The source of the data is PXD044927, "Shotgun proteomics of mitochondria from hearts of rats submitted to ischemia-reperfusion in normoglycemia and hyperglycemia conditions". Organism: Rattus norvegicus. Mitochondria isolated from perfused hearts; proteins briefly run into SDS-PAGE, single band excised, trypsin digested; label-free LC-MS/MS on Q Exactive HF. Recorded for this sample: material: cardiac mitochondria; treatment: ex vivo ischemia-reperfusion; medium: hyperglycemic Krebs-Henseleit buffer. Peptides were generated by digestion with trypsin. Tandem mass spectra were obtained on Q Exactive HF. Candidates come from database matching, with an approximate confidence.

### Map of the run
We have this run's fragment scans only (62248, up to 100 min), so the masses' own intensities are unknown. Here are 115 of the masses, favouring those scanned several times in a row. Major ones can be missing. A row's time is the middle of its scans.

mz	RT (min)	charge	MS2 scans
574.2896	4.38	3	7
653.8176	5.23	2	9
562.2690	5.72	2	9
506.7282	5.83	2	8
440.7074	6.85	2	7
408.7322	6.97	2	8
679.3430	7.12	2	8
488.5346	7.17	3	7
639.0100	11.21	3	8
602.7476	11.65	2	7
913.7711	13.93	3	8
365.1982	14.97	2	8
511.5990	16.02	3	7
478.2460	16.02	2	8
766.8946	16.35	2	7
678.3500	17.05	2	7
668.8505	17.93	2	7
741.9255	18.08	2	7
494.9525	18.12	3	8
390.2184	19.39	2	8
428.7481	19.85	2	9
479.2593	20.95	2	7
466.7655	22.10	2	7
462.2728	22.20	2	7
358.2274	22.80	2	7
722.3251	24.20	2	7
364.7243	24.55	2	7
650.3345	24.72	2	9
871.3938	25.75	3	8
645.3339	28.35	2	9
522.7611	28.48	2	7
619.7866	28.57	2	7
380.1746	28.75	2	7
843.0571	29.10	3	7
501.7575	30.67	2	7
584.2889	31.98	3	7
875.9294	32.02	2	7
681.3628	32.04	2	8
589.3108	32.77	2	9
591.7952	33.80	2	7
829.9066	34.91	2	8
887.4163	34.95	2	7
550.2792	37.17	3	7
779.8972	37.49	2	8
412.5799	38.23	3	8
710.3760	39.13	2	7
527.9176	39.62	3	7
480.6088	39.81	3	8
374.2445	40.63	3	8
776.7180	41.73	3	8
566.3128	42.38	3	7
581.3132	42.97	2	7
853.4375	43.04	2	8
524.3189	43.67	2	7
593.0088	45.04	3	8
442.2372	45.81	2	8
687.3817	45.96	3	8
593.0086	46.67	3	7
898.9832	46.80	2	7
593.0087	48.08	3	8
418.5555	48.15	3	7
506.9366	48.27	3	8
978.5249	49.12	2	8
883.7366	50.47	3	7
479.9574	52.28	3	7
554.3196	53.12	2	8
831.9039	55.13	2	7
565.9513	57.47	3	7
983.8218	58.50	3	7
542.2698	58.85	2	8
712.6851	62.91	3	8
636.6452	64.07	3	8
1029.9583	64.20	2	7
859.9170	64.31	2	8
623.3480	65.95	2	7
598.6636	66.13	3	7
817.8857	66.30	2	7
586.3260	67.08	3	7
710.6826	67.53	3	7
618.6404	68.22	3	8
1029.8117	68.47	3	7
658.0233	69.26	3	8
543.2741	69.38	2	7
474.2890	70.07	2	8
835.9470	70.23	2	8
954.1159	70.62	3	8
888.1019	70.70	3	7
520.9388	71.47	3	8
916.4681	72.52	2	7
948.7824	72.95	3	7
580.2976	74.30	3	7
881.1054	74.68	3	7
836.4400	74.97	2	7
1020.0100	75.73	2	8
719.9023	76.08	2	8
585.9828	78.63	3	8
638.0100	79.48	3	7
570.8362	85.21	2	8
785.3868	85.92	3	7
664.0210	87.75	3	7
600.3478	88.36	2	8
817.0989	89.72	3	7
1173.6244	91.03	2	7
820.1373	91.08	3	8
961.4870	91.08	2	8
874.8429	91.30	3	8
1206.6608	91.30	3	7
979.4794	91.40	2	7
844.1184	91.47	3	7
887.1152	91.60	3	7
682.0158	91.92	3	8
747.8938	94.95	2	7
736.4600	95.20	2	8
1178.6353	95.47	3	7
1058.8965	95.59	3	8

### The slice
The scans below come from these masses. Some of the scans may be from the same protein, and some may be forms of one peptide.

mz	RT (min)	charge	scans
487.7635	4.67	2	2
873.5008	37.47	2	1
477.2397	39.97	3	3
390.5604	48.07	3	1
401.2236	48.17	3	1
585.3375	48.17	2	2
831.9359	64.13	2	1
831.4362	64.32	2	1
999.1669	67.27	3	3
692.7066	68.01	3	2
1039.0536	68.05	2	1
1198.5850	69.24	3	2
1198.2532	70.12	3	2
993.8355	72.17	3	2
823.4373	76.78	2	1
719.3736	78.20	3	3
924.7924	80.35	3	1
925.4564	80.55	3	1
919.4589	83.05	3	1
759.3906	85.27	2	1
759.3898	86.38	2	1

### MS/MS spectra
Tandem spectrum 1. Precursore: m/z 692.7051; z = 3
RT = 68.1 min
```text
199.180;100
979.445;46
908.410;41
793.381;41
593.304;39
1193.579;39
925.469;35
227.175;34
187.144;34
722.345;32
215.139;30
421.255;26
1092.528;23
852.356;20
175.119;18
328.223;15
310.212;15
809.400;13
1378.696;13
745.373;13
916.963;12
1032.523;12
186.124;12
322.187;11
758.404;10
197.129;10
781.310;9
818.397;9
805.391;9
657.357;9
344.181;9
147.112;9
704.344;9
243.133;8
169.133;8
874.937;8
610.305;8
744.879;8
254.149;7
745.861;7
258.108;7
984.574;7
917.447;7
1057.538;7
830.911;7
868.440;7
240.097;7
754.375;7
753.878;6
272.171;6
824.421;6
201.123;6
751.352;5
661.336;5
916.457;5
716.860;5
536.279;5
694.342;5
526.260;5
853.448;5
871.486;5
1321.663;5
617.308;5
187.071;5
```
Fragment matches:
175.12 → y1
186.12 → GK internal
187.07 → AD internal
187.14 → IT-CO internal
197.13 → IT-H2O internal
199.18 → a2
215.14 → IT internal
227.18 → b2
240.10 → EQ-H2O internal
243.13 → LE internal
258.11 → EQ internal
310.21 → b3-H2O
322.19 → y2
328.22 → b3
344.18 → TLE internal
421.26 → y3
536.28 → y4
593.30 → y5
661.34 → y12²⁺
704.34 → y6-H2O
722.35 → y6
744.88 → y14-H2O²⁺
745.37 → y14-NH3²⁺
753.88 → y14²⁺
754.38 → y14²⁺ isotope
793.38 → y7
809.40 → y15-H2O²⁺
818.40 → y15²⁺
874.94 → y16²⁺
908.41 → y8
916.46 → y17-H2O²⁺
916.96 → y17-NH3²⁺
925.47 → y17²⁺
979.45 → y9
984.57 → b9
1092.53 → y10
1193.58 → y11
1321.66 → y12
1378.70 → y13
Best match: LITLEQGKTLADAEGDVFR (prob. 0.99)
Source protein: Methylmalonate-semialdehyde/malonate-semialdehyde dehydrogenase [acylating], mitochondrial (Aldh6a1, Q02253)

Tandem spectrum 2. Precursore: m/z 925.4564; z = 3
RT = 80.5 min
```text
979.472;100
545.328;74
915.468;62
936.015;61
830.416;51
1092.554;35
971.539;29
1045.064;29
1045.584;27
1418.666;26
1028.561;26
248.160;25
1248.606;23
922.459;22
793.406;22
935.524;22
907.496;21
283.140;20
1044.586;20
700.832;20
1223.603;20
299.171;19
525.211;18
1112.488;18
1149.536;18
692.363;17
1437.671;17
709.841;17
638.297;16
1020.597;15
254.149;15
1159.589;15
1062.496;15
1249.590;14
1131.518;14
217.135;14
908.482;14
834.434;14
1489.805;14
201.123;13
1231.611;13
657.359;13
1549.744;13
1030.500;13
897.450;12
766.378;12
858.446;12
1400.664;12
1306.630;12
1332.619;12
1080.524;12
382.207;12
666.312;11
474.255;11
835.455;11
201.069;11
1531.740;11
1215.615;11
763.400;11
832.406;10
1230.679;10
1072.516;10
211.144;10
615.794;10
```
Fragment matches:
201.12 → VT internal
248.16 → y2
299.17 → b3
382.21 → b7²⁺
545.33 → y5
615.79 → b11-H2O²⁺
666.31 → b12-H2O²⁺
692.36 → y6
709.84 → b13-H2O²⁺
763.40 → b7
766.38 → b14-H2O²⁺
793.41 → y7
832.41 → b15-NH3²⁺
834.43 → b8
897.45 → b16²⁺
922.46 → y8
979.47 → y9
1028.56 → y10-CH4SO
1062.50 → b9
1092.55 → y10
1131.52 → b10-H2O
1149.54 → b10
1223.60 → y11
1248.61 → b11
1332.62 → b12-NH3
1418.67 → b13-H2O
1531.74 → b14-H2O
1549.74 → b14
Best match: GLQVVEHAC[+125.0477]SVTSLMLGETM[+15.9949]PSITK as its M+2 isotope (prob. 0.99)
Source protein: Methylmalonate-semialdehyde/malonate-semialdehyde dehydrogenase [acylating], mitochondrial (Aldh6a1, Q02253)

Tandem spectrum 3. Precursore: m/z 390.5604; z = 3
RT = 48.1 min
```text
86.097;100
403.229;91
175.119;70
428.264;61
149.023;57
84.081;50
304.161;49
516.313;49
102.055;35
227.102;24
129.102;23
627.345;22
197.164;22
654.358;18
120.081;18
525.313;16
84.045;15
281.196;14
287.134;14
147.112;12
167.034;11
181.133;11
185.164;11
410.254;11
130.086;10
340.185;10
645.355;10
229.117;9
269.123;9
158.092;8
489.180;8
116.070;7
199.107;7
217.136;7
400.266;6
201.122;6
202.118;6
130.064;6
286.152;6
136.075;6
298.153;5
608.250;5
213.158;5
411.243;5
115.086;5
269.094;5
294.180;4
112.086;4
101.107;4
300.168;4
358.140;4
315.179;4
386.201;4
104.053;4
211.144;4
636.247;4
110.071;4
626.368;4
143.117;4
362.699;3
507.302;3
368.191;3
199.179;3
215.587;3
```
Fragment matches:
84.05 → immonium E-H2O
84.08 → immonium K-NH3
86.10 → immonium L/I
101.11 → a1
102.06 → immonium E
112.09 → immonium R-NH3
158.09 → b2²⁺
175.12 → y1
185.16 → LV-CO internal
199.11 → PE-CO internal
201.12 → VE-CO internal
202.12 → y3²⁺
211.14 → LP internal
213.16 → LV internal
227.10 → PE internal
229.12 → VE internal
286.15 → y2-H2O
287.13 → y2-NH3
298.15 → b2-NH3
300.17 → WL internal
304.16 → y2
315.18 → b2
340.19 → LPE internal
362.70 → y6-H2O²⁺
386.20 → y3-NH3
400.27 → a3
403.23 → y3
410.25 → b3-H2O
428.26 → b3
507.30 → b4-H2O
516.31 → y4
525.31 → b4
626.37 → a5
627.35 → y5-H2O
645.36 → y5
654.36 → b5
Best match: KWLPELVER (prob. 0.99)
Source protein: Methylmalonate-semialdehyde/malonate-semialdehyde dehydrogenase [acylating], mitochondrial (Aldh6a1, Q02253)

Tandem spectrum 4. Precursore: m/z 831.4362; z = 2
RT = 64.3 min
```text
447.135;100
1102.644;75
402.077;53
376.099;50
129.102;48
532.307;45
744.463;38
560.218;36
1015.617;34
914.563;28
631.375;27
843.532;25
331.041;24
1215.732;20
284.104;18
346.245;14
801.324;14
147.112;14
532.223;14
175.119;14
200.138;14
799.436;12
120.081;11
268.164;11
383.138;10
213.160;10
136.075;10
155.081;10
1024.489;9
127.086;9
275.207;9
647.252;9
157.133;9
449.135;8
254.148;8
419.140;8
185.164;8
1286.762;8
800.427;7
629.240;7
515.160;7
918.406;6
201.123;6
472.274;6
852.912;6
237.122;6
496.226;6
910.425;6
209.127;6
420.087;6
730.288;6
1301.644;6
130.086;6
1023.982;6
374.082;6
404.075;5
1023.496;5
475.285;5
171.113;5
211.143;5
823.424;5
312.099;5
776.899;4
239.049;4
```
Fragment matches:
129.10 → y1-H2O
130.09 → y1-NH3
147.11 → y1
171.11 → AV internal
185.16 → VL-CO internal
200.14 → AK internal
201.12 → LS internal
213.16 → VL internal
275.21 → y2
312.10 → b2-CH4SO
346.25 → y3
376.10 → b2
383.14 → b3-CH4SO
419.14 → a3
447.14 → b3
475.29 → y4
532.22 → a4
532.31 → y5
560.22 → b4
629.24 → b5-H2O
631.38 → y6
647.25 → b5
730.29 → b6-H2O
744.46 → y7
799.44 → prec-CH4SO²⁺
801.32 → b7-H2O
843.53 → y8
914.56 → y9
918.41 → b8
1015.62 → y10
1102.64 → y11
1215.73 → y12
1286.76 → y13
Best match: C[+125.0477]M[+15.9949]ALSTAVLVGEAKK (prob. 0.99)
Source protein: Methylmalonate-semialdehyde/malonate-semialdehyde dehydrogenase [acylating], mitochondrial (Aldh6a1, Q02253)

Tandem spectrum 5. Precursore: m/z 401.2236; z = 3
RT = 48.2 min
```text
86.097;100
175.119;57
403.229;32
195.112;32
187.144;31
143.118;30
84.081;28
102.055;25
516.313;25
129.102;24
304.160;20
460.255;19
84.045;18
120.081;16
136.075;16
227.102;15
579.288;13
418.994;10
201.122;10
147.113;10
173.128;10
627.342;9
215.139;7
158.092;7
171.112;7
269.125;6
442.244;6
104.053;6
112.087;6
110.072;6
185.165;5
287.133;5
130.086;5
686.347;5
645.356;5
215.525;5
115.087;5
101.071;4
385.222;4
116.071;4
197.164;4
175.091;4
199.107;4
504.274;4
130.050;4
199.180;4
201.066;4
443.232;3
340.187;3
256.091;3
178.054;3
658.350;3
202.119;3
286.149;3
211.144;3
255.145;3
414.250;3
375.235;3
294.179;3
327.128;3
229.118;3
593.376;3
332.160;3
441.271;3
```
Relative to scan 3, this peptide measures about 31.99 Da heavier. Shared peaks include scan 3's y1, y2, y3, y3²⁺, y4 and y5. Shifted by that mass: scan 3's b3 to 460.26, b5 to 686.35.
Fragment matches:
84.05 → immonium E-H2O
84.08 → immonium K-NH3
86.10 → immonium L/I
102.06 → immonium E
112.09 → immonium R-NH3
158.09 → y1-NH3
175.12 → y1
199.11 → PE-CO internal
201.12 → VE-CO internal
202.12 → y3²⁺
211.14 → LP internal
227.10 → PE internal
229.12 → VE internal
286.15 → y2-H2O
287.13 → y2-NH3
304.16 → y2
332.16 → W[+31.9898]L internal
340.19 → LPE internal
385.22 → y3-H2O
403.23 → y3
442.24 → b3-H2O
443.23 → b3-NH3
460.26 → b3
516.31 → y4
627.34 → y5-H2O
645.36 → y5
686.35 → b5
Best match: KW[+31.9898]LPELVER (prob. 0.90)
Source protein: Methylmalonate-semialdehyde/malonate-semialdehyde dehydrogenase [acylating], mitochondrial (Aldh6a1, Q02253)

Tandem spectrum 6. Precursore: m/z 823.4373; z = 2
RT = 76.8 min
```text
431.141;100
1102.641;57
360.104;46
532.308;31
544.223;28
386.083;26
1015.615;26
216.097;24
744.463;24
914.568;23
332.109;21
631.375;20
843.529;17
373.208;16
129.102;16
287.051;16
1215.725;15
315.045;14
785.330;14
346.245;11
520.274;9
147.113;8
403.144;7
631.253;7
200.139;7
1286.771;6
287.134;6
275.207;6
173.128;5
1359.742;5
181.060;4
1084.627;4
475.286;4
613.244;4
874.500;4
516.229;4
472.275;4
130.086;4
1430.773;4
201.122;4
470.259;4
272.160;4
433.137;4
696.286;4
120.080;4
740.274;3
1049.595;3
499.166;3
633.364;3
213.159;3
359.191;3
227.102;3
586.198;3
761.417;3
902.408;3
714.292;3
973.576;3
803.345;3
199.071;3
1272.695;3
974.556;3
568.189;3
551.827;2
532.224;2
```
Compared with scan 4, this peptide measures about 16.00 Da lighter. Shared peaks include that scan's y6, y7, y8, y9, y10, y11, y12 and y13. Shifted by that mass: scan 4's b2 to 360.10, b3 to 431.14, b4 to 544.22, b5 to 631.25, b8 to 902.41.
Fragment matches:
129.10 → y1-H2O
130.09 → y1-NH3
147.11 → y1
173.13 → LS-CO internal
200.14 → AK internal
201.12 → LS internal
213.16 → VL internal
272.16 → ALS internal
275.21 → y2
332.11 → a2
346.25 → y3
359.19 → STAV internal
360.10 → b2
373.21 → ALST internal
403.14 → a3
431.14 → b3
475.29 → y4
516.23 → a4
532.31 → y5
544.22 → b4
551.83 → y11²⁺
613.24 → b5-H2O
631.25 → b5
631.38 → y6
714.29 → b6-H2O
744.46 → y7
785.33 → b7-H2O
803.35 → b7
843.53 → y8
902.41 → b8
914.57 → y9
1015.62 → y10
1084.63 → y11-H2O
1102.64 → y11
1215.73 → y12
1286.77 → y13
Best match: C[+125.0477]MALSTAVLVGEAKK (prob. 0.99)
Source protein: Methylmalonate-semialdehyde/malonate-semialdehyde dehydrogenase [acylating], mitochondrial (Aldh6a1, Q02253)

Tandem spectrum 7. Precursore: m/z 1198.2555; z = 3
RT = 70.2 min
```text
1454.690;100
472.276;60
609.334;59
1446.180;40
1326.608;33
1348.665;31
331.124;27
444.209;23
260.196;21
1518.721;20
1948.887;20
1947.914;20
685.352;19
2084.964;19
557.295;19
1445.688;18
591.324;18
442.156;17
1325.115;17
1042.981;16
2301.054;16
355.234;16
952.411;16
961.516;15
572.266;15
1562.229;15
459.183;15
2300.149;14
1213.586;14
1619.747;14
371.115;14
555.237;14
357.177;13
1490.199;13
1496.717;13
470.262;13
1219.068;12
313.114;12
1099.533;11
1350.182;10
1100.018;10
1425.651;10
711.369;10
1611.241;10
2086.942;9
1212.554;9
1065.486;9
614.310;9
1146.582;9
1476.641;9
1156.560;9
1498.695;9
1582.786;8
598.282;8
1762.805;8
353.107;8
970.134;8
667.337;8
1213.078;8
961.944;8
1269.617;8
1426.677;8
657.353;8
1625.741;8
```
Fragment matches:
260.20 → y2
313.11 → QDS-H2O internal
331.12 → QDS internal
355.23 → b3
357.18 → LQD internal
444.21 → LQDS internal
470.26 → b4
472.28 → y4
557.30 → b5
591.32 → y5-H2O
598.28 → y9-NH3²⁺
609.33 → y5
614.31 → b6
657.35 → a7
667.34 → b7-H2O
685.35 → b7
952.41 → y7
1042.98 → y17²⁺
1065.49 → y8
1099.53 → y18²⁺
1212.55 → y9
1213.08 → y20²⁺
1213.59 → y20²⁺ isotope
1269.62 → y21²⁺
1326.61 → y10
1348.67 → y23²⁺
1426.68 → b26-NH3²⁺
1445.69 → y25-H2O²⁺
1446.18 → y25-NH3²⁺
1454.69 → y25²⁺
1490.20 → y26²⁺
1496.72 → y12
1518.72 → y27²⁺
1562.23 → y28²⁺
1611.24 → y29-NH3²⁺
1619.75 → y29²⁺
1625.74 → y13
1762.81 → y14
1947.91 → y16
2084.96 → y17
Best match: LLQDSGAPDGTLNIIHGQHEAVNFIC[+125.0477]DHPDIK (prob. 0.99)
Source protein: Methylmalonate-semialdehyde/malonate-semialdehyde dehydrogenase [acylating], mitochondrial (Aldh6a1, Q02253)

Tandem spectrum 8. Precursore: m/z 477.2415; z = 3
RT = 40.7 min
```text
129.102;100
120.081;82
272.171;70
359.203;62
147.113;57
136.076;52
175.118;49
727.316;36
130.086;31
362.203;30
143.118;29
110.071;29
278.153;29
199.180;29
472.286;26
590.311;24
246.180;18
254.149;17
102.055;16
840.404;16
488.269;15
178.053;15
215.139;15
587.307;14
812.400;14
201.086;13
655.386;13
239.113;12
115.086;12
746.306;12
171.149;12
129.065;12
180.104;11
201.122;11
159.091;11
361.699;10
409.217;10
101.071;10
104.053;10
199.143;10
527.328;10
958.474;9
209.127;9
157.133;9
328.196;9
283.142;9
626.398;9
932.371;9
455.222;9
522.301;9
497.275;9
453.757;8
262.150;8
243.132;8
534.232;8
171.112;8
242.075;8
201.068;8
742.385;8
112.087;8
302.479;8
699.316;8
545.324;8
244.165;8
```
Fragment matches:
102.06 → a1
112.09 → immonium R-NH3
129.10 → y1-H2O
130.09 → y1-NH3
147.11 → y1
201.12 → y2-NH3
362.20 → y4
409.22 → y8²⁺
590.31 → y6
727.32 → b5
812.40 → a6
840.40 → b6
Best match: ERVC[+125.0477]NLIDSGAK (prob. 0.90)
Source protein: Methylmalonate-semialdehyde/malonate-semialdehyde dehydrogenase [acylating], mitochondrial (Aldh6a1, Q02253)
Further peaks fit a co-eluting peptide: GITHIGYTDLPSR, 3+, precursor 477.25. Ions: b2 171.11, y1 175.12, y2 262.15, y3 359.20, y4 472.29, b5 522.30, b7 742.39

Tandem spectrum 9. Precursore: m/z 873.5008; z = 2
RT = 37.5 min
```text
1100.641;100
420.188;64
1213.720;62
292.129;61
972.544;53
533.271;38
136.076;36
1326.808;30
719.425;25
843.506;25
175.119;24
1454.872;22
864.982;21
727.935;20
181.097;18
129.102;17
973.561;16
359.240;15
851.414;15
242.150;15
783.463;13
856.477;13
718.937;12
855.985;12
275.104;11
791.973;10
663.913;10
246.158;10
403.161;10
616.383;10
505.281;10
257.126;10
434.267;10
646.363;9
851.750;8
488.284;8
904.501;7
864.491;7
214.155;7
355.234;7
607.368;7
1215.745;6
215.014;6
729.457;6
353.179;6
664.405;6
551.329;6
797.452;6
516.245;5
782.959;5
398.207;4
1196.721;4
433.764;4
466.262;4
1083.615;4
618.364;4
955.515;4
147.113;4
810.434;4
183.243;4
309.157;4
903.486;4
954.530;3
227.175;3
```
Fragment matches:
136.08 → immonium Y
175.12 → y1
214.16 → QL-CO internal
227.18 → LI internal
242.15 → QL internal
246.16 → y2
257.13 → QQ internal
275.10 → b2-NH3
292.13 → b2
355.23 → QLI internal
359.24 → y3
403.16 → b3-NH3
420.19 → b3
488.28 → y4
516.25 → b4-NH3
533.27 → b4
607.37 → y10²⁺
616.38 → y5
618.36 → a5
646.36 → b5
663.91 → y11²⁺
718.94 → y12-H2O²⁺
719.43 → y12-NH3²⁺
727.94 → y12²⁺
729.46 → y6
782.96 → y13-H2O²⁺
783.46 → y13-NH3²⁺
791.97 → y13²⁺
843.51 → y7
864.49 → prec-H2O²⁺
864.98 → prec-NH3²⁺
903.49 → b7
954.53 → y8-H2O
955.52 → y8-NH3
972.54 → y8
1083.62 → y9-NH3
1100.64 → y9
1196.72 → y10-NH3
1213.72 → y10
1326.81 → y11
1454.87 → y12
Best match: YQQLIKENLKEIAR (prob. 0.99)
Source protein: Methylmalonate-semialdehyde/malonate-semialdehyde dehydrogenase [acylating], mitochondrial (Aldh6a1, Q02253)

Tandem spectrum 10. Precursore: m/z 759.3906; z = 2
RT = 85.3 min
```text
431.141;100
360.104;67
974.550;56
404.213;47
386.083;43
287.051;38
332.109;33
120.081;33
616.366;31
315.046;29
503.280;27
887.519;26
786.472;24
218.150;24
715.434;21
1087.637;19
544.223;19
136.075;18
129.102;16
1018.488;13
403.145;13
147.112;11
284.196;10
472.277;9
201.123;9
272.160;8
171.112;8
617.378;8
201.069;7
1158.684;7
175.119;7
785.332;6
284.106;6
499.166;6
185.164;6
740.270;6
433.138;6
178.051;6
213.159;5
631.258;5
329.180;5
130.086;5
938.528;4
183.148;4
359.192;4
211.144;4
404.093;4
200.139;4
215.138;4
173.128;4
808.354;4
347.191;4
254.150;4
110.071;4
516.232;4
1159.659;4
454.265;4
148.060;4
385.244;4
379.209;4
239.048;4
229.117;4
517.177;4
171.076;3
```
Against scan 6, the neutral mass is about 128.09 Da lighter. Shared peaks include scan 6's b2, b3, b4, b5 and y1. Shifted by that mass: scan 6's y3 to 218.15 (y2 here), y4 to 347.19 (y3 here), y5 to 404.21 (y4 here), y6 to 503.28 (y5 here), y7 to 616.37 (y6 here).
Fragment matches:
129.10 → y1-H2O
130.09 → y1-NH3
147.11 → y1
171.11 → AV internal
185.16 → VL-CO internal
200.14 → y2-H2O
201.07 → a1
201.12 → y2-NH3
213.16 → VL internal
218.15 → y2
254.15 → ALS-H2O internal
272.16 → ALS internal
284.20 → AVL internal
329.18 → y3-H2O
332.11 → a2
347.19 → y3
359.19 → STAV internal
360.10 → b2
385.24 → TAVL internal
403.15 → a3
404.21 → y4
431.14 → b3
503.28 → y5
516.23 → a4
544.22 → b4
616.37 → y6
631.26 → b5
715.43 → y7
785.33 → b7-H2O
786.47 → y8
887.52 → y9
974.55 → y10
1087.64 → y11
Best match: C[+125.0477]MALSTAVLVGEAK (prob. 0.99)
Source protein: Methylmalonate-semialdehyde/malonate-semialdehyde dehydrogenase [acylating], mitochondrial (Aldh6a1, Q02253)

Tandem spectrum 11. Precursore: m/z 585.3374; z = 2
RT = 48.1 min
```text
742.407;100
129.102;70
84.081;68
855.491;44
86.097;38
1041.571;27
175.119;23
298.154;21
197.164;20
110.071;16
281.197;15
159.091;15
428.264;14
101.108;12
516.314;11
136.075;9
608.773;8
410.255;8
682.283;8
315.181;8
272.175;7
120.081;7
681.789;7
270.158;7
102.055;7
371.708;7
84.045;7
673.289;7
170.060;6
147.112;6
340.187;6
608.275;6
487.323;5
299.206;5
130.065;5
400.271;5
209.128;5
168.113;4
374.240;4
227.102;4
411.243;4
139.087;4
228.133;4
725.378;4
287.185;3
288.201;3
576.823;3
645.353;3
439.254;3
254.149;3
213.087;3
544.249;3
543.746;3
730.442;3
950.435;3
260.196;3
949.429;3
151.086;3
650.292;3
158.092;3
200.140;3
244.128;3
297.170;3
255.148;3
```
The same neutral mass as scan 3, in a different charge state and at about the same time. The peaks in common include that scan's b2, b3, y1, y4 and y5.
Fragment matches:
84.05 → immonium E-H2O
84.08 → immonium K-NH3
86.10 → immonium L/I
101.11 → a1
102.06 → immonium E
158.09 → y1-NH3
159.09 → immonium W
175.12 → y1
227.10 → PE internal
287.19 → a2
297.17 → b2-H2O
298.15 → b2-NH3
315.18 → b2
340.19 → LPE internal
371.71 → y6²⁺
400.27 → a3
410.26 → b3-H2O
411.24 → b3-NH3
428.26 → b3
439.25 → PELV internal
516.31 → y4
576.82 → prec-NH3²⁺
645.35 → y5
725.38 → y6-NH3
742.41 → y6
855.49 → y7
1041.57 → y8
Best match: KWLPELVER (prob. 0.99)
Source protein: Methylmalonate-semialdehyde/malonate-semialdehyde dehydrogenase [acylating], mitochondrial (Aldh6a1, Q02253)

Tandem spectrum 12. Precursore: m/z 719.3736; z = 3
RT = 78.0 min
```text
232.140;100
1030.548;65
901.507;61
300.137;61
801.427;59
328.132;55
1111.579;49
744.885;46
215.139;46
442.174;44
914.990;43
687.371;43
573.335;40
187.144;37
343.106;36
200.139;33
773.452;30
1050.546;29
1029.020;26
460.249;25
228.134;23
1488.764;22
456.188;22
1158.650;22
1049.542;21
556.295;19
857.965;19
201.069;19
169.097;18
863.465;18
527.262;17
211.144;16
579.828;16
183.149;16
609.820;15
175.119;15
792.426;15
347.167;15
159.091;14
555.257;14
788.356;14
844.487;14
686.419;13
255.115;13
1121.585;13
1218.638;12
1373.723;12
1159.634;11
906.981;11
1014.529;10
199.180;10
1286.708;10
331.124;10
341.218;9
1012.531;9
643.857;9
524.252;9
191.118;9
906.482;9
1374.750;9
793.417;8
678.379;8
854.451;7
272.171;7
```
Fragment matches:
175.12 → y1
200.14 → AK internal
228.13 → NL internal
232.14 → y2
300.14 → a2
328.13 → b2
331.12 → DSGA internal
341.22 → NLI internal
343.11 → C[+125.0477]N internal
347.17 → y3
442.17 → b3
456.19 → C[+125.0477]NL internal
460.25 → y4
527.26 → a4
555.26 → b4
573.34 → y5
579.83 → y11²⁺
643.86 → y13²⁺
686.42 → y6
687.37 → y14²⁺
744.89 → y15²⁺
773.45 → y7
792.43 → y16-H2O²⁺
801.43 → y16²⁺
844.49 → y8
857.97 → y17²⁺
901.51 → y9
906.48 → y18-NH3²⁺
906.98 → y18-NH3²⁺ isotope
914.99 → y18²⁺
1012.53 → y10-H2O
1029.02 → y19²⁺
1030.55 → y10
1158.65 → y11
1286.71 → y13
1488.76 → y15
Best match: VC[+125.0477]NLIDSGAKEGASILLDGR (prob. 0.99)
Source protein: Methylmalonate-semialdehyde/malonate-semialdehyde dehydrogenase [acylating], mitochondrial (Aldh6a1, Q02253)

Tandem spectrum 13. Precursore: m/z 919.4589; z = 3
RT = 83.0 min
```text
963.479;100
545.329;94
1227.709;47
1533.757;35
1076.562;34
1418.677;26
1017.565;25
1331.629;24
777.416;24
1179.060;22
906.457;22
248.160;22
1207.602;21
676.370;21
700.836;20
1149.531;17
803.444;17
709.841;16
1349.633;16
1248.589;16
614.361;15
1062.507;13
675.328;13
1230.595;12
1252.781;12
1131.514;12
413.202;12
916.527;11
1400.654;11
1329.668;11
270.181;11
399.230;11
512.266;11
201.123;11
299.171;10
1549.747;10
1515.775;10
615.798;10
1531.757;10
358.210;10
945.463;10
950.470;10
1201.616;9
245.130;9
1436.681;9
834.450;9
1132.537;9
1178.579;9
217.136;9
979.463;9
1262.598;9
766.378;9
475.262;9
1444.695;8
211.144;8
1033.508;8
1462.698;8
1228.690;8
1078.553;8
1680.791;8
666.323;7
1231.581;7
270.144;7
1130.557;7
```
Fragment matches:
201.12 → VT internal
217.14 → LM-CO internal
245.13 → LM internal
248.16 → y2
299.17 → b3
545.33 → y5
615.80 → b11-H2O²⁺
666.32 → b12-H2O²⁺
675.33 → b12²⁺
676.37 → y6
709.84 → b13-H2O²⁺
766.38 → b14-H2O²⁺
777.42 → y7
834.45 → b8
906.46 → y8
945.46 → y9-H2O
963.48 → y9
1062.51 → b9
1076.56 → y10
1131.51 → b10-H2O
1149.53 → b10
1207.60 → y11
1230.60 → b11-H2O
1231.58 → b11-NH3
1248.59 → b11
1331.63 → b12-H2O
1418.68 → b13-H2O
1436.68 → b13
1531.76 → b14-H2O
1680.79 → b15
Best match: GLQVVEHAC[+125.0477]SVTSLMLGETMPSITK (prob. 0.99)
Source protein: Methylmalonate-semialdehyde/malonate-semialdehyde dehydrogenase [acylating], mitochondrial (Aldh6a1, Q02253)

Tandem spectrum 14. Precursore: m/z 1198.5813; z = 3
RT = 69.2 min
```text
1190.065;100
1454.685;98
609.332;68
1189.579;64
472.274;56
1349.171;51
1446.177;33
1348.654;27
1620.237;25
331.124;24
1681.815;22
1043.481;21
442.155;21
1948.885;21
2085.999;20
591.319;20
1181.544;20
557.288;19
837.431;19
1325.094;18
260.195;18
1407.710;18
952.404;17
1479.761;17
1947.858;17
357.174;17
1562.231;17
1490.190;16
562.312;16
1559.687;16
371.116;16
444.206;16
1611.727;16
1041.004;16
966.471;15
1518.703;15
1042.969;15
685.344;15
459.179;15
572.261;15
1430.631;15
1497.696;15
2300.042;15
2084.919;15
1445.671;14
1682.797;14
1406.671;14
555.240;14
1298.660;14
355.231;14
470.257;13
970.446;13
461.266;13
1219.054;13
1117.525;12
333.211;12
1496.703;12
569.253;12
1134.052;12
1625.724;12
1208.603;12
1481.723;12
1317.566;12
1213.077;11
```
Fragment matches:
260.20 → y2
331.12 → QDS internal
355.23 → b3
357.17 → LQD internal
444.21 → LQDS internal
470.26 → b4
472.27 → y4
557.29 → b5
591.32 → y5-H2O
609.33 → y5
685.34 → b7
952.40 → y7
1042.97 → y17²⁺
1134.05 → b22²⁺
1213.08 → y20²⁺
1348.65 → y23²⁺
1445.67 → y25-H2O²⁺
1446.18 → y25-NH3²⁺
1454.69 → y25²⁺
1490.19 → y26²⁺
1496.70 → y12
1497.70 → y12 isotope
1518.70 → y27²⁺
1562.23 → y28²⁺
1625.72 → y13
1947.86 → y16
2084.92 → y17
Best match: LLQDSGAPDGTLNIIHGQHEAVNFIC[+125.0477]DHPDIK as its M+1 isotope (prob. 0.90)
Source protein: Methylmalonate-semialdehyde/malonate-semialdehyde dehydrogenase [acylating], mitochondrial (Aldh6a1, Q02253)

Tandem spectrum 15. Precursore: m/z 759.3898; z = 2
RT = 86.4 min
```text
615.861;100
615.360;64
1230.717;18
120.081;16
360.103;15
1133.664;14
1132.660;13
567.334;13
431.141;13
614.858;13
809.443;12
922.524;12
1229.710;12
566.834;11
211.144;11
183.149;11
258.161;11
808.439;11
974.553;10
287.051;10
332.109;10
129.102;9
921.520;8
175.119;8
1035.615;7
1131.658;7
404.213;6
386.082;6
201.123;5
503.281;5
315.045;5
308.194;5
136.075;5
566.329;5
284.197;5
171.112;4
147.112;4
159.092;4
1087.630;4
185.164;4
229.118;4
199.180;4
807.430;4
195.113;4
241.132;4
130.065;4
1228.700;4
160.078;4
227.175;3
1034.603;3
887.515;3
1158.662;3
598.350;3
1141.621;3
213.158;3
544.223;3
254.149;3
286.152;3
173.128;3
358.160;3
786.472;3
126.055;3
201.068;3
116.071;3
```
The same precursor as scan 10. Recurring here: scan 10's b4, y1, y4, y5, y8, y9, y10 and y11.
Fragment matches:
129.10 → y1-H2O
147.11 → y1
201.07 → a1
201.12 → y2-NH3
332.11 → a2
360.10 → b2
404.21 → y4
431.14 → b3
503.28 → y5
544.22 → b4
598.35 → y6-H2O
786.47 → y8
887.52 → y9
974.55 → y10
1087.63 → y11
1158.66 → y12
Best match: C[+125.0477]MALSTAVLVGEAK (prob. 0.99)
Source protein: Methylmalonate-semialdehyde/malonate-semialdehyde dehydrogenase [acylating], mitochondrial (Aldh6a1, Q02253)

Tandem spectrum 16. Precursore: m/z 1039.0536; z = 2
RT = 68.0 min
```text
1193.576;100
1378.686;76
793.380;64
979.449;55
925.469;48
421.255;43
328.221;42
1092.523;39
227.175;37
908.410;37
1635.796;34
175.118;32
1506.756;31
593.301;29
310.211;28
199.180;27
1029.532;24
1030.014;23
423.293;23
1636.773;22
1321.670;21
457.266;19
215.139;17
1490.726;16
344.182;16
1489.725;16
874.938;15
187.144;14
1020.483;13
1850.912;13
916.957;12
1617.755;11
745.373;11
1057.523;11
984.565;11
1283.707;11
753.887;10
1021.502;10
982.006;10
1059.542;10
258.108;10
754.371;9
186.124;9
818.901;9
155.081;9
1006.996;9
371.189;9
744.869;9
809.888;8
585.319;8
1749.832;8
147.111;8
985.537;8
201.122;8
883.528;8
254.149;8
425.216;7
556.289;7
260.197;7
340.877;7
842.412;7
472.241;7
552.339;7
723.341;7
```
Fragment matches:
175.12 → y1
186.12 → GK internal
187.14 → IT-CO internal
199.18 → a2
215.14 → IT internal
227.18 → b2
258.11 → EQ internal
310.21 → b3-H2O
328.22 → b3
344.18 → TLE internal
371.19 → LEQ internal
421.26 → y3
423.29 → b4-H2O
457.27 → ITLE internal
472.24 → TLEQ internal
552.34 → b5-H2O
593.30 → y5
744.87 → y14-H2O²⁺
745.37 → y14-NH3²⁺
753.89 → y14²⁺
793.38 → y7
809.89 → y15-NH3²⁺
874.94 → y16²⁺
883.53 → b8
908.41 → y8
916.96 → y17-NH3²⁺
925.47 → y17²⁺
979.45 → y9
982.01 → y18²⁺
984.57 → b9
1029.53 → prec-H2O²⁺
1092.52 → y10
1193.58 → y11
1283.71 → b12
1321.67 → y12
1378.69 → y13
1489.73 → y14-NH3
1490.73 → y14-NH3 isotope
1506.76 → y14
1617.76 → y15-H2O
1635.80 → y15
Best match: LITLEQGKTLADAEGDVFR as its M+1 isotope (prob. 0.99)
Source protein: Methylmalonate-semialdehyde/malonate-semialdehyde dehydrogenase [acylating], mitochondrial (Aldh6a1, Q02253)

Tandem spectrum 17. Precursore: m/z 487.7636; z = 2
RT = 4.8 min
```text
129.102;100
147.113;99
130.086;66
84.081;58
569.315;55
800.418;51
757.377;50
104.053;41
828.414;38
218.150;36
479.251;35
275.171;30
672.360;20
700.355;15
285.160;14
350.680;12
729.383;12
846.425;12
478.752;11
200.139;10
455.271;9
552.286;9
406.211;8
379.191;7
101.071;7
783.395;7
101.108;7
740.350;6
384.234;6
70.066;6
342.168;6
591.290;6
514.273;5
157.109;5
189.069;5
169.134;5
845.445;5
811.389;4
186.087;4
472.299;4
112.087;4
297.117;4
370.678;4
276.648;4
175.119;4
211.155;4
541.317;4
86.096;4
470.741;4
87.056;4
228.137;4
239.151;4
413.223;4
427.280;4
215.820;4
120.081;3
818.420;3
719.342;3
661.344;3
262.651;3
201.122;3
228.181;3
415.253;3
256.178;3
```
Fragment matches:
84.08 → immonium K-NH3
87.06 → immonium N
101.07 → immonium Q
101.11 → immonium K
104.05 → immonium M
112.09 → immonium R-NH3
129.10 → y1-H2O
130.09 → y1-NH3
147.11 → y1
189.07 → MG internal
200.14 → y2-H2O
201.12 → y2-NH3
218.15 → y2
228.14 → b4²⁺
228.18 → a2
239.15 → b2-NH3
256.18 → b2
275.17 → y3
276.65 → b5-NH3²⁺
285.16 → b5²⁺
342.17 → b6-NH3²⁺
350.68 → b6²⁺
370.68 → b7-NH3²⁺
379.19 → b7²⁺
384.23 → b3
406.21 → y4
427.28 → a4
455.27 → b4
478.75 → prec-H2O²⁺
479.25 → prec-NH3²⁺
541.32 → a5
552.29 → b5-NH3
569.32 → b5
591.29 → y6
672.36 → a6
700.36 → b6
719.34 → y7
729.38 → a7
740.35 → b7-NH3
757.38 → b7
800.42 → a8
811.39 → b8-NH3
818.42 → y8
828.41 → b8
Best match: RVQANMGAK (prob. 0.99)
Source protein: Methylmalonate-semialdehyde/malonate-semialdehyde dehydrogenase [acylating], mitochondrial (Aldh6a1, Q02253)
Further peaks fit a co-eluting peptide: QGQFTHTR, 2+, precursor 487.74. Ions: y1 175.12, b2 186.09, y3 413.22, y4 514.27, y5 661.34, y7 846.43

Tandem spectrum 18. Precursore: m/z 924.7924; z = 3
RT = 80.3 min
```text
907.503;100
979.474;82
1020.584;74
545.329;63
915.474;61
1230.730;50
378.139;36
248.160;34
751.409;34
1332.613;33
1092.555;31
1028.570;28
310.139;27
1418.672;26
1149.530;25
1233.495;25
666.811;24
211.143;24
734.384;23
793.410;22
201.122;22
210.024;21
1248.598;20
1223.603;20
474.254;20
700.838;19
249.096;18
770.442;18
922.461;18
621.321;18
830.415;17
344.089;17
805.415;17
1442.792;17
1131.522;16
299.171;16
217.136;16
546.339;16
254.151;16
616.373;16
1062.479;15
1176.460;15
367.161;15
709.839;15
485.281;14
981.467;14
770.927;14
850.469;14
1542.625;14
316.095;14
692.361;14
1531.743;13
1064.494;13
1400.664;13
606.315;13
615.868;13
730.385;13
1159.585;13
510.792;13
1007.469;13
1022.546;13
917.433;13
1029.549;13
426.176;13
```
Compared with scan 13, this peptide measures about 16.00 Da heavier. The peaks in common include that scan's b3, b10, b11, y2 and y5. Shifted by that mass: that scan's y6 to 692.36, y7 to 793.41, y8 to 922.46, y9 to 979.47, y10 to 1092.56.
Fragment matches:
248.16 → y2
299.17 → b3
545.33 → y5
666.81 → b12-NH3²⁺
692.36 → y6
709.84 → b13-H2O²⁺
793.41 → y7
915.47 → y9-CH4SO
917.43 → b17-NH3²⁺
922.46 → y8
979.47 → y9
981.47 → b18-H2O²⁺
1092.56 → y10
1131.52 → b10-H2O
1149.53 → b10
1223.60 → y11
1248.60 → b11
1332.61 → b12-NH3
1418.67 → b13-H2O
1531.74 → b14-H2O
Best match: GLQVVEHAC[+125.0477]SVTSLMLGETM[+15.9949]PSITK (prob. 0.90)
Source protein: Methylmalonate-semialdehyde/malonate-semialdehyde dehydrogenase [acylating], mitochondrial (Aldh6a1, Q02253)

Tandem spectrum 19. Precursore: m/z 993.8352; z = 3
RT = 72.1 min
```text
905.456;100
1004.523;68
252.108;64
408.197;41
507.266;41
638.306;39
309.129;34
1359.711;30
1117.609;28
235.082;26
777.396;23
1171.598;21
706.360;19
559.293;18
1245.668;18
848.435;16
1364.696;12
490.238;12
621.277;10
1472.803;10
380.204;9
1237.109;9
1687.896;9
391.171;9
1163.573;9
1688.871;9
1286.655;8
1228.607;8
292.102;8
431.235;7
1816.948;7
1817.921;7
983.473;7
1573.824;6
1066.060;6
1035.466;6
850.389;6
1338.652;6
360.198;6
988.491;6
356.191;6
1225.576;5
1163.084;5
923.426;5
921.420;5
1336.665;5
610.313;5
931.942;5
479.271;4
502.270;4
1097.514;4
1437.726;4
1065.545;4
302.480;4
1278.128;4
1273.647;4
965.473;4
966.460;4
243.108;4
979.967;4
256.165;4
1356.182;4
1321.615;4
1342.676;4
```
Fragment matches:
235.08 → b2-NH3
243.11 → NQ internal
252.11 → b2
256.17 → GVV internal
292.10 → b3-NH3
309.13 → b3
356.19 → LNQ internal
360.20 → y3
380.20 → a4
391.17 → b4-NH3
408.20 → b4
431.24 → y4
479.27 → a5
490.24 → b5-NH3
502.27 → y5
507.27 → b5
559.29 → y6
610.31 → a6
621.28 → b6-NH3
638.31 → b6
706.36 → y7
777.40 → y8
848.44 → y9
850.39 → b8
905.46 → y10
921.42 → b9
923.43 → b17-NH3²⁺
931.94 → b17²⁺
979.97 → b18-NH3²⁺
988.49 → b18²⁺
1004.52 → y11
1035.47 → b10
1065.55 → y21²⁺
1117.61 → y12
1163.08 → y23-NH3²⁺
1163.57 → b11
1171.60 → y23²⁺
1228.61 → y24-NH3²⁺
1237.11 → y24²⁺
1245.67 → y13
1278.13 → y25-NH3²⁺
1286.66 → y25²⁺
1342.68 → y14-NH3
1356.18 → y27-NH3²⁺
1359.71 → y14
1364.70 → y27²⁺
1472.80 → y15
1573.82 → y16
1687.90 → y17
Best match: NHGVVMPDANKENTLNQLVGAAFGAAGQR (prob. 0.99)
Source protein: Methylmalonate-semialdehyde/malonate-semialdehyde dehydrogenase [acylating], mitochondrial (Aldh6a1, Q02253)

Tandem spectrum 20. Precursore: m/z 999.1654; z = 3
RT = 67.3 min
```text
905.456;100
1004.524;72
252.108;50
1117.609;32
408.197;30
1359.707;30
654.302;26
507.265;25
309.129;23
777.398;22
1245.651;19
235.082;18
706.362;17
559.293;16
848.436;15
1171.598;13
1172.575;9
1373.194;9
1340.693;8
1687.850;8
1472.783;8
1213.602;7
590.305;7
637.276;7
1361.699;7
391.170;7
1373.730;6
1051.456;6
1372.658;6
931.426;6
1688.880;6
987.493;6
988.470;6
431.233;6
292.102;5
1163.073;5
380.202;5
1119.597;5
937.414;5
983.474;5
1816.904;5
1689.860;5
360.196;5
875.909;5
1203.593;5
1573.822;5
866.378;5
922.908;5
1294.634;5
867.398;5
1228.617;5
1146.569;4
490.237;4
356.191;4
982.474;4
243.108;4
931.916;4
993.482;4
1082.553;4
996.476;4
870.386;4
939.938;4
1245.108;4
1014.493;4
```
Compared with scan 19, the neutral mass is about 15.99 Da heavier. Shared peaks include that scan's y10, y11, y12, y13, y14, y15, y16 and y23²⁺. Shifted by that mass, divided by the ion's charge: scan 19's b6 to 654.30, b8 to 866.38, b9 to 937.41, b10 to 1051.46, b17²⁺ to 939.94.
Fragment matches:
235.08 → b2-NH3
243.11 → NQ internal
252.11 → b2
292.10 → b3-NH3
309.13 → b3
356.19 → LNQ internal
360.20 → y3
380.20 → a4
391.17 → b4-NH3
408.20 → b4
431.23 → y4
490.24 → b5-NH3
507.27 → b5
559.29 → y6
590.31 → b6-CH4SO
637.28 → b6-NH3
654.30 → b6
706.36 → y7
777.40 → y8
848.44 → y9
866.38 → b8
867.40 → b16-NH3²⁺
875.91 → b16²⁺
905.46 → y10
931.43 → b17-NH3²⁺
937.41 → b9
939.94 → b17²⁺
987.49 → y11-NH3
993.48 → prec-NH3³⁺
996.48 → b18²⁺
1004.52 → y11
1051.46 → b10
1117.61 → y12
1163.07 → y23-NH3²⁺
1171.60 → y23²⁺
1245.11 → y24²⁺
1245.65 → y13
1294.63 → y25²⁺
1359.71 → y14
1472.78 → y15
1573.82 → y16
1816.90 → y18
Best match: NHGVVM[+15.9949]PDANKENTLNQLVGAAFGAAGQR (prob. 0.99)
Source protein: Methylmalonate-semialdehyde/malonate-semialdehyde dehydrogenase [acylating], mitochondrial (Aldh6a1, Q02253)

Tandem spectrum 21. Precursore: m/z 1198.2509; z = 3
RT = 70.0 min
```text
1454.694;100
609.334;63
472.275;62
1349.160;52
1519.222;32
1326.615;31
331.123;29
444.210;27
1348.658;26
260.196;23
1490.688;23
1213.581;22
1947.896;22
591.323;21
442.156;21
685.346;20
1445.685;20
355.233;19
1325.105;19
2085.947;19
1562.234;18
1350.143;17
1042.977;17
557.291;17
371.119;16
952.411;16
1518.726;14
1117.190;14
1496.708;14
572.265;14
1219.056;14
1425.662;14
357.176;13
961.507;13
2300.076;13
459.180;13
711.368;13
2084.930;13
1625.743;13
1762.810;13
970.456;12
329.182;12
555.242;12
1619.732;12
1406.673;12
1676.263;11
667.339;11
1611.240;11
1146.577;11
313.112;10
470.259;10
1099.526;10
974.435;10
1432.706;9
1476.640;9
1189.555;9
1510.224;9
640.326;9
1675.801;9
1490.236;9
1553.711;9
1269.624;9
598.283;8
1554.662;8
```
Same precursor as scan 7 and at about the same time. The peaks in common include that scan's y17²⁺, y18²⁺, y21²⁺, y23²⁺, y25²⁺, y27²⁺, y28²⁺ and y29²⁺.
Fragment matches:
260.20 → y2
313.11 → QDS-H2O internal
329.18 → TLN internal
331.12 → QDS internal
355.23 → b3
357.18 → LQD internal
444.21 → LQDS internal
470.26 → b4
472.28 → y4
557.29 → b5
591.32 → y5-H2O
598.28 → PDGTLN internal
609.33 → y5
667.34 → b7-H2O
685.35 → b7
952.41 → y7
974.44 → y16²⁺
1042.98 → y17²⁺
1099.53 → y18²⁺
1269.62 → y21²⁺
1326.62 → y10
1348.66 → y23²⁺
1349.16 → y23²⁺ isotope
1425.66 → y11
1445.69 → y25-H2O²⁺
1454.69 → y25²⁺
1490.24 → y26²⁺
1496.71 → y12
1510.22 → y27-NH3²⁺
1518.73 → y27²⁺
1519.22 → y27²⁺ isotope
1553.71 → y28-NH3²⁺
1562.23 → y28²⁺
1611.24 → y29-NH3²⁺
1619.73 → y29²⁺
1625.74 → y13
1762.81 → y14
1947.90 → y16
2084.93 → y17
2085.95 → y17 isotope
Best match: LLQDSGAPDGTLNIIHGQHEAVNFIC[+125.0477]DHPDIK (prob. 0.99)
Source protein: Methylmalonate-semialdehyde/malonate-semialdehyde dehydrogenase [acylating], mitochondrial (Aldh6a1, Q02253)

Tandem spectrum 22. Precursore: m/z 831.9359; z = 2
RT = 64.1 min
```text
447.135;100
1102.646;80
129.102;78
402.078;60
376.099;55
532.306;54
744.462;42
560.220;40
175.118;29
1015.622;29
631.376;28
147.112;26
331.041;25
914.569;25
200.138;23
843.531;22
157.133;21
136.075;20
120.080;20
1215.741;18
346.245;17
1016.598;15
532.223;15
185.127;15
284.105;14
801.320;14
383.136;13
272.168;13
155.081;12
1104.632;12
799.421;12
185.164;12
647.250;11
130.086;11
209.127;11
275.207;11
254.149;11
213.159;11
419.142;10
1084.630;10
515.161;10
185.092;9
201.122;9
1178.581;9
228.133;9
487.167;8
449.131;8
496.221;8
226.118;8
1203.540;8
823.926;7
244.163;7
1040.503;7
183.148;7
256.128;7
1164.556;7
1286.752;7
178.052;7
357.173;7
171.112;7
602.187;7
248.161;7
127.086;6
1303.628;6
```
Fragment matches:
129.10 → y1-H2O
130.09 → y1-NH3
147.11 → y1
157.13 → AL-CO internal
171.11 → AV internal
185.13 → AL internal
185.16 → VL-CO internal
200.14 → AK internal
201.12 → LS internal
213.16 → VL internal
275.21 → y2
346.25 → y3
376.10 → b2
383.14 → b3-CH4SO
419.14 → a3
447.14 → b3
496.22 → b4-CH4SO
532.22 → a4
532.31 → y5
560.22 → b4
631.38 → y6
647.25 → b5
744.46 → y7
801.32 → b7-H2O
843.53 → y8
914.57 → y9
1015.62 → y10
1084.63 → y11-H2O
1102.65 → y11
1215.74 → y12
1286.75 → y13
Best match: C[+125.0477]M[+15.9949]ALSTAVLVGEAKK as its M+1 isotope (prob. 0.99)
Source protein: Methylmalonate-semialdehyde/malonate-semialdehyde dehydrogenase [acylating], mitochondrial (Aldh6a1, Q02253)

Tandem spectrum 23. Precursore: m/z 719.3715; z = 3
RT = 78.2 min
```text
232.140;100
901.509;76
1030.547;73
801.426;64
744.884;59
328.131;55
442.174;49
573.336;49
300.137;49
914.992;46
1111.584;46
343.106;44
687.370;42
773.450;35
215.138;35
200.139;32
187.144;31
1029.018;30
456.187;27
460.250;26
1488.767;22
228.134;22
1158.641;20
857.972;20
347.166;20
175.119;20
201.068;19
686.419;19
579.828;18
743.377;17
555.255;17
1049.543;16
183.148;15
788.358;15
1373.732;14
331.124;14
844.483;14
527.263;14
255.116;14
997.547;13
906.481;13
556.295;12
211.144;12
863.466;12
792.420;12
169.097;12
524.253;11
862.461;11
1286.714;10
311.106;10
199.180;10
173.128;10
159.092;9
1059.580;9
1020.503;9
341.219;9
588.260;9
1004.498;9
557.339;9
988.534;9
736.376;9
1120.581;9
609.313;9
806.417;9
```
The same precursor as scan 12 and at about the same time. The peaks in common include scan 12's y13, y14²⁺, y15, y15²⁺, y16²⁺, y17²⁺, y18²⁺ and y19²⁺.
Fragment matches:
175.12 → y1
200.14 → AK internal
228.13 → NL internal
232.14 → y2
300.14 → a2
328.13 → b2
331.12 → DSGA internal
341.22 → NLI internal
343.11 → C[+125.0477]N internal
347.17 → y3
442.17 → b3
456.19 → C[+125.0477]NL internal
460.25 → y4
527.26 → a4
555.26 → b4
573.34 → y5
579.83 → y11²⁺
686.42 → y6
687.37 → y14²⁺
736.38 → y15-NH3²⁺
744.88 → y15²⁺
773.45 → y7
792.42 → y16-H2O²⁺
801.43 → y16²⁺
844.48 → y8
857.97 → y17²⁺
901.51 → y9
906.48 → y18-NH3²⁺
914.99 → y18²⁺
1020.50 → y19-NH3²⁺
1029.02 → y19²⁺
1030.55 → y10
1158.64 → y11
1286.71 → y13
1373.73 → y14
1488.77 → y15
Best match: VC[+125.0477]NLIDSGAKEGASILLDGR (prob. 0.99)
Source protein: Methylmalonate-semialdehyde/malonate-semialdehyde dehydrogenase [acylating], mitochondrial (Aldh6a1, Q02253)

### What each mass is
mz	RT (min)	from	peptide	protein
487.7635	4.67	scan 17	RVQANMGAK	Aldh6a1
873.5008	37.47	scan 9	YQQLIKENLKEIAR	Aldh6a1
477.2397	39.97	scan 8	ERVC[+125.0477]NLIDSGAK	Aldh6a1
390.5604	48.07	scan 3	KWLPELVER	Aldh6a1
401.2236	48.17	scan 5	KW[+31.9898]LPELVER	Aldh6a1
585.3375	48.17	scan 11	KWLPELVER	Aldh6a1
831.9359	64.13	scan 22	C[+125.0477]M[+15.9949]ALSTAVLVGEAKK as its M+1 isotope	Aldh6a1
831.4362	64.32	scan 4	C[+125.0477]M[+15.9949]ALSTAVLVGEAKK	Aldh6a1
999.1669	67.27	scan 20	NHGVVM[+15.9949]PDANKENTLNQLVGAAFGAAGQR	Aldh6a1
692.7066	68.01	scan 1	LITLEQGKTLADAEGDVFR	Aldh6a1
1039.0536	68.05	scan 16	LITLEQGKTLADAEGDVFR as its M+1 isotope	Aldh6a1
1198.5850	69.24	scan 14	LLQDSGAPDGTLNIIHGQHEAVNFIC[+125.0477]DHPDIK as its M+1 isotope	Aldh6a1
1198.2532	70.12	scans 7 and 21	LLQDSGAPDGTLNIIHGQHEAVNFIC[+125.0477]DHPDIK	Aldh6a1
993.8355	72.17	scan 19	NHGVVMPDANKENTLNQLVGAAFGAAGQR	Aldh6a1
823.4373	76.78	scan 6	C[+125.0477]MALSTAVLVGEAKK	Aldh6a1
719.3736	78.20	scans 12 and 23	VC[+125.0477]NLIDSGAKEGASILLDGR	Aldh6a1
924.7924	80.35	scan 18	GLQVVEHAC[+125.0477]SVTSLMLGETM[+15.9949]PSITK	Aldh6a1
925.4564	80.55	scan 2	GLQVVEHAC[+125.0477]SVTSLMLGETM[+15.9949]PSITK as its M+2 isotope	Aldh6a1
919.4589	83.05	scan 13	GLQVVEHAC[+125.0477]SVTSLMLGETMPSITK	Aldh6a1
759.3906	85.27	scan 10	C[+125.0477]MALSTAVLVGEAK	Aldh6a1
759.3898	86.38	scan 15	C[+125.0477]MALSTAVLVGEAK	Aldh6a1

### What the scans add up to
- Scans 1, 2, 3, 4, 5, 6, 7, 8, 9, 10, 11, 12, 13, 14, 15, 16, 17, 18, 19, 20, 21, 22 and 23: 11 peptides of Methylmalonate-semialdehyde/malonate-semialdehyde dehydrogenase [acylating], mitochondrial (Aldh6a1, Q02253). These scans cover residues 108-165, 224-255, 279-339 and 365-386 of its 535 residues.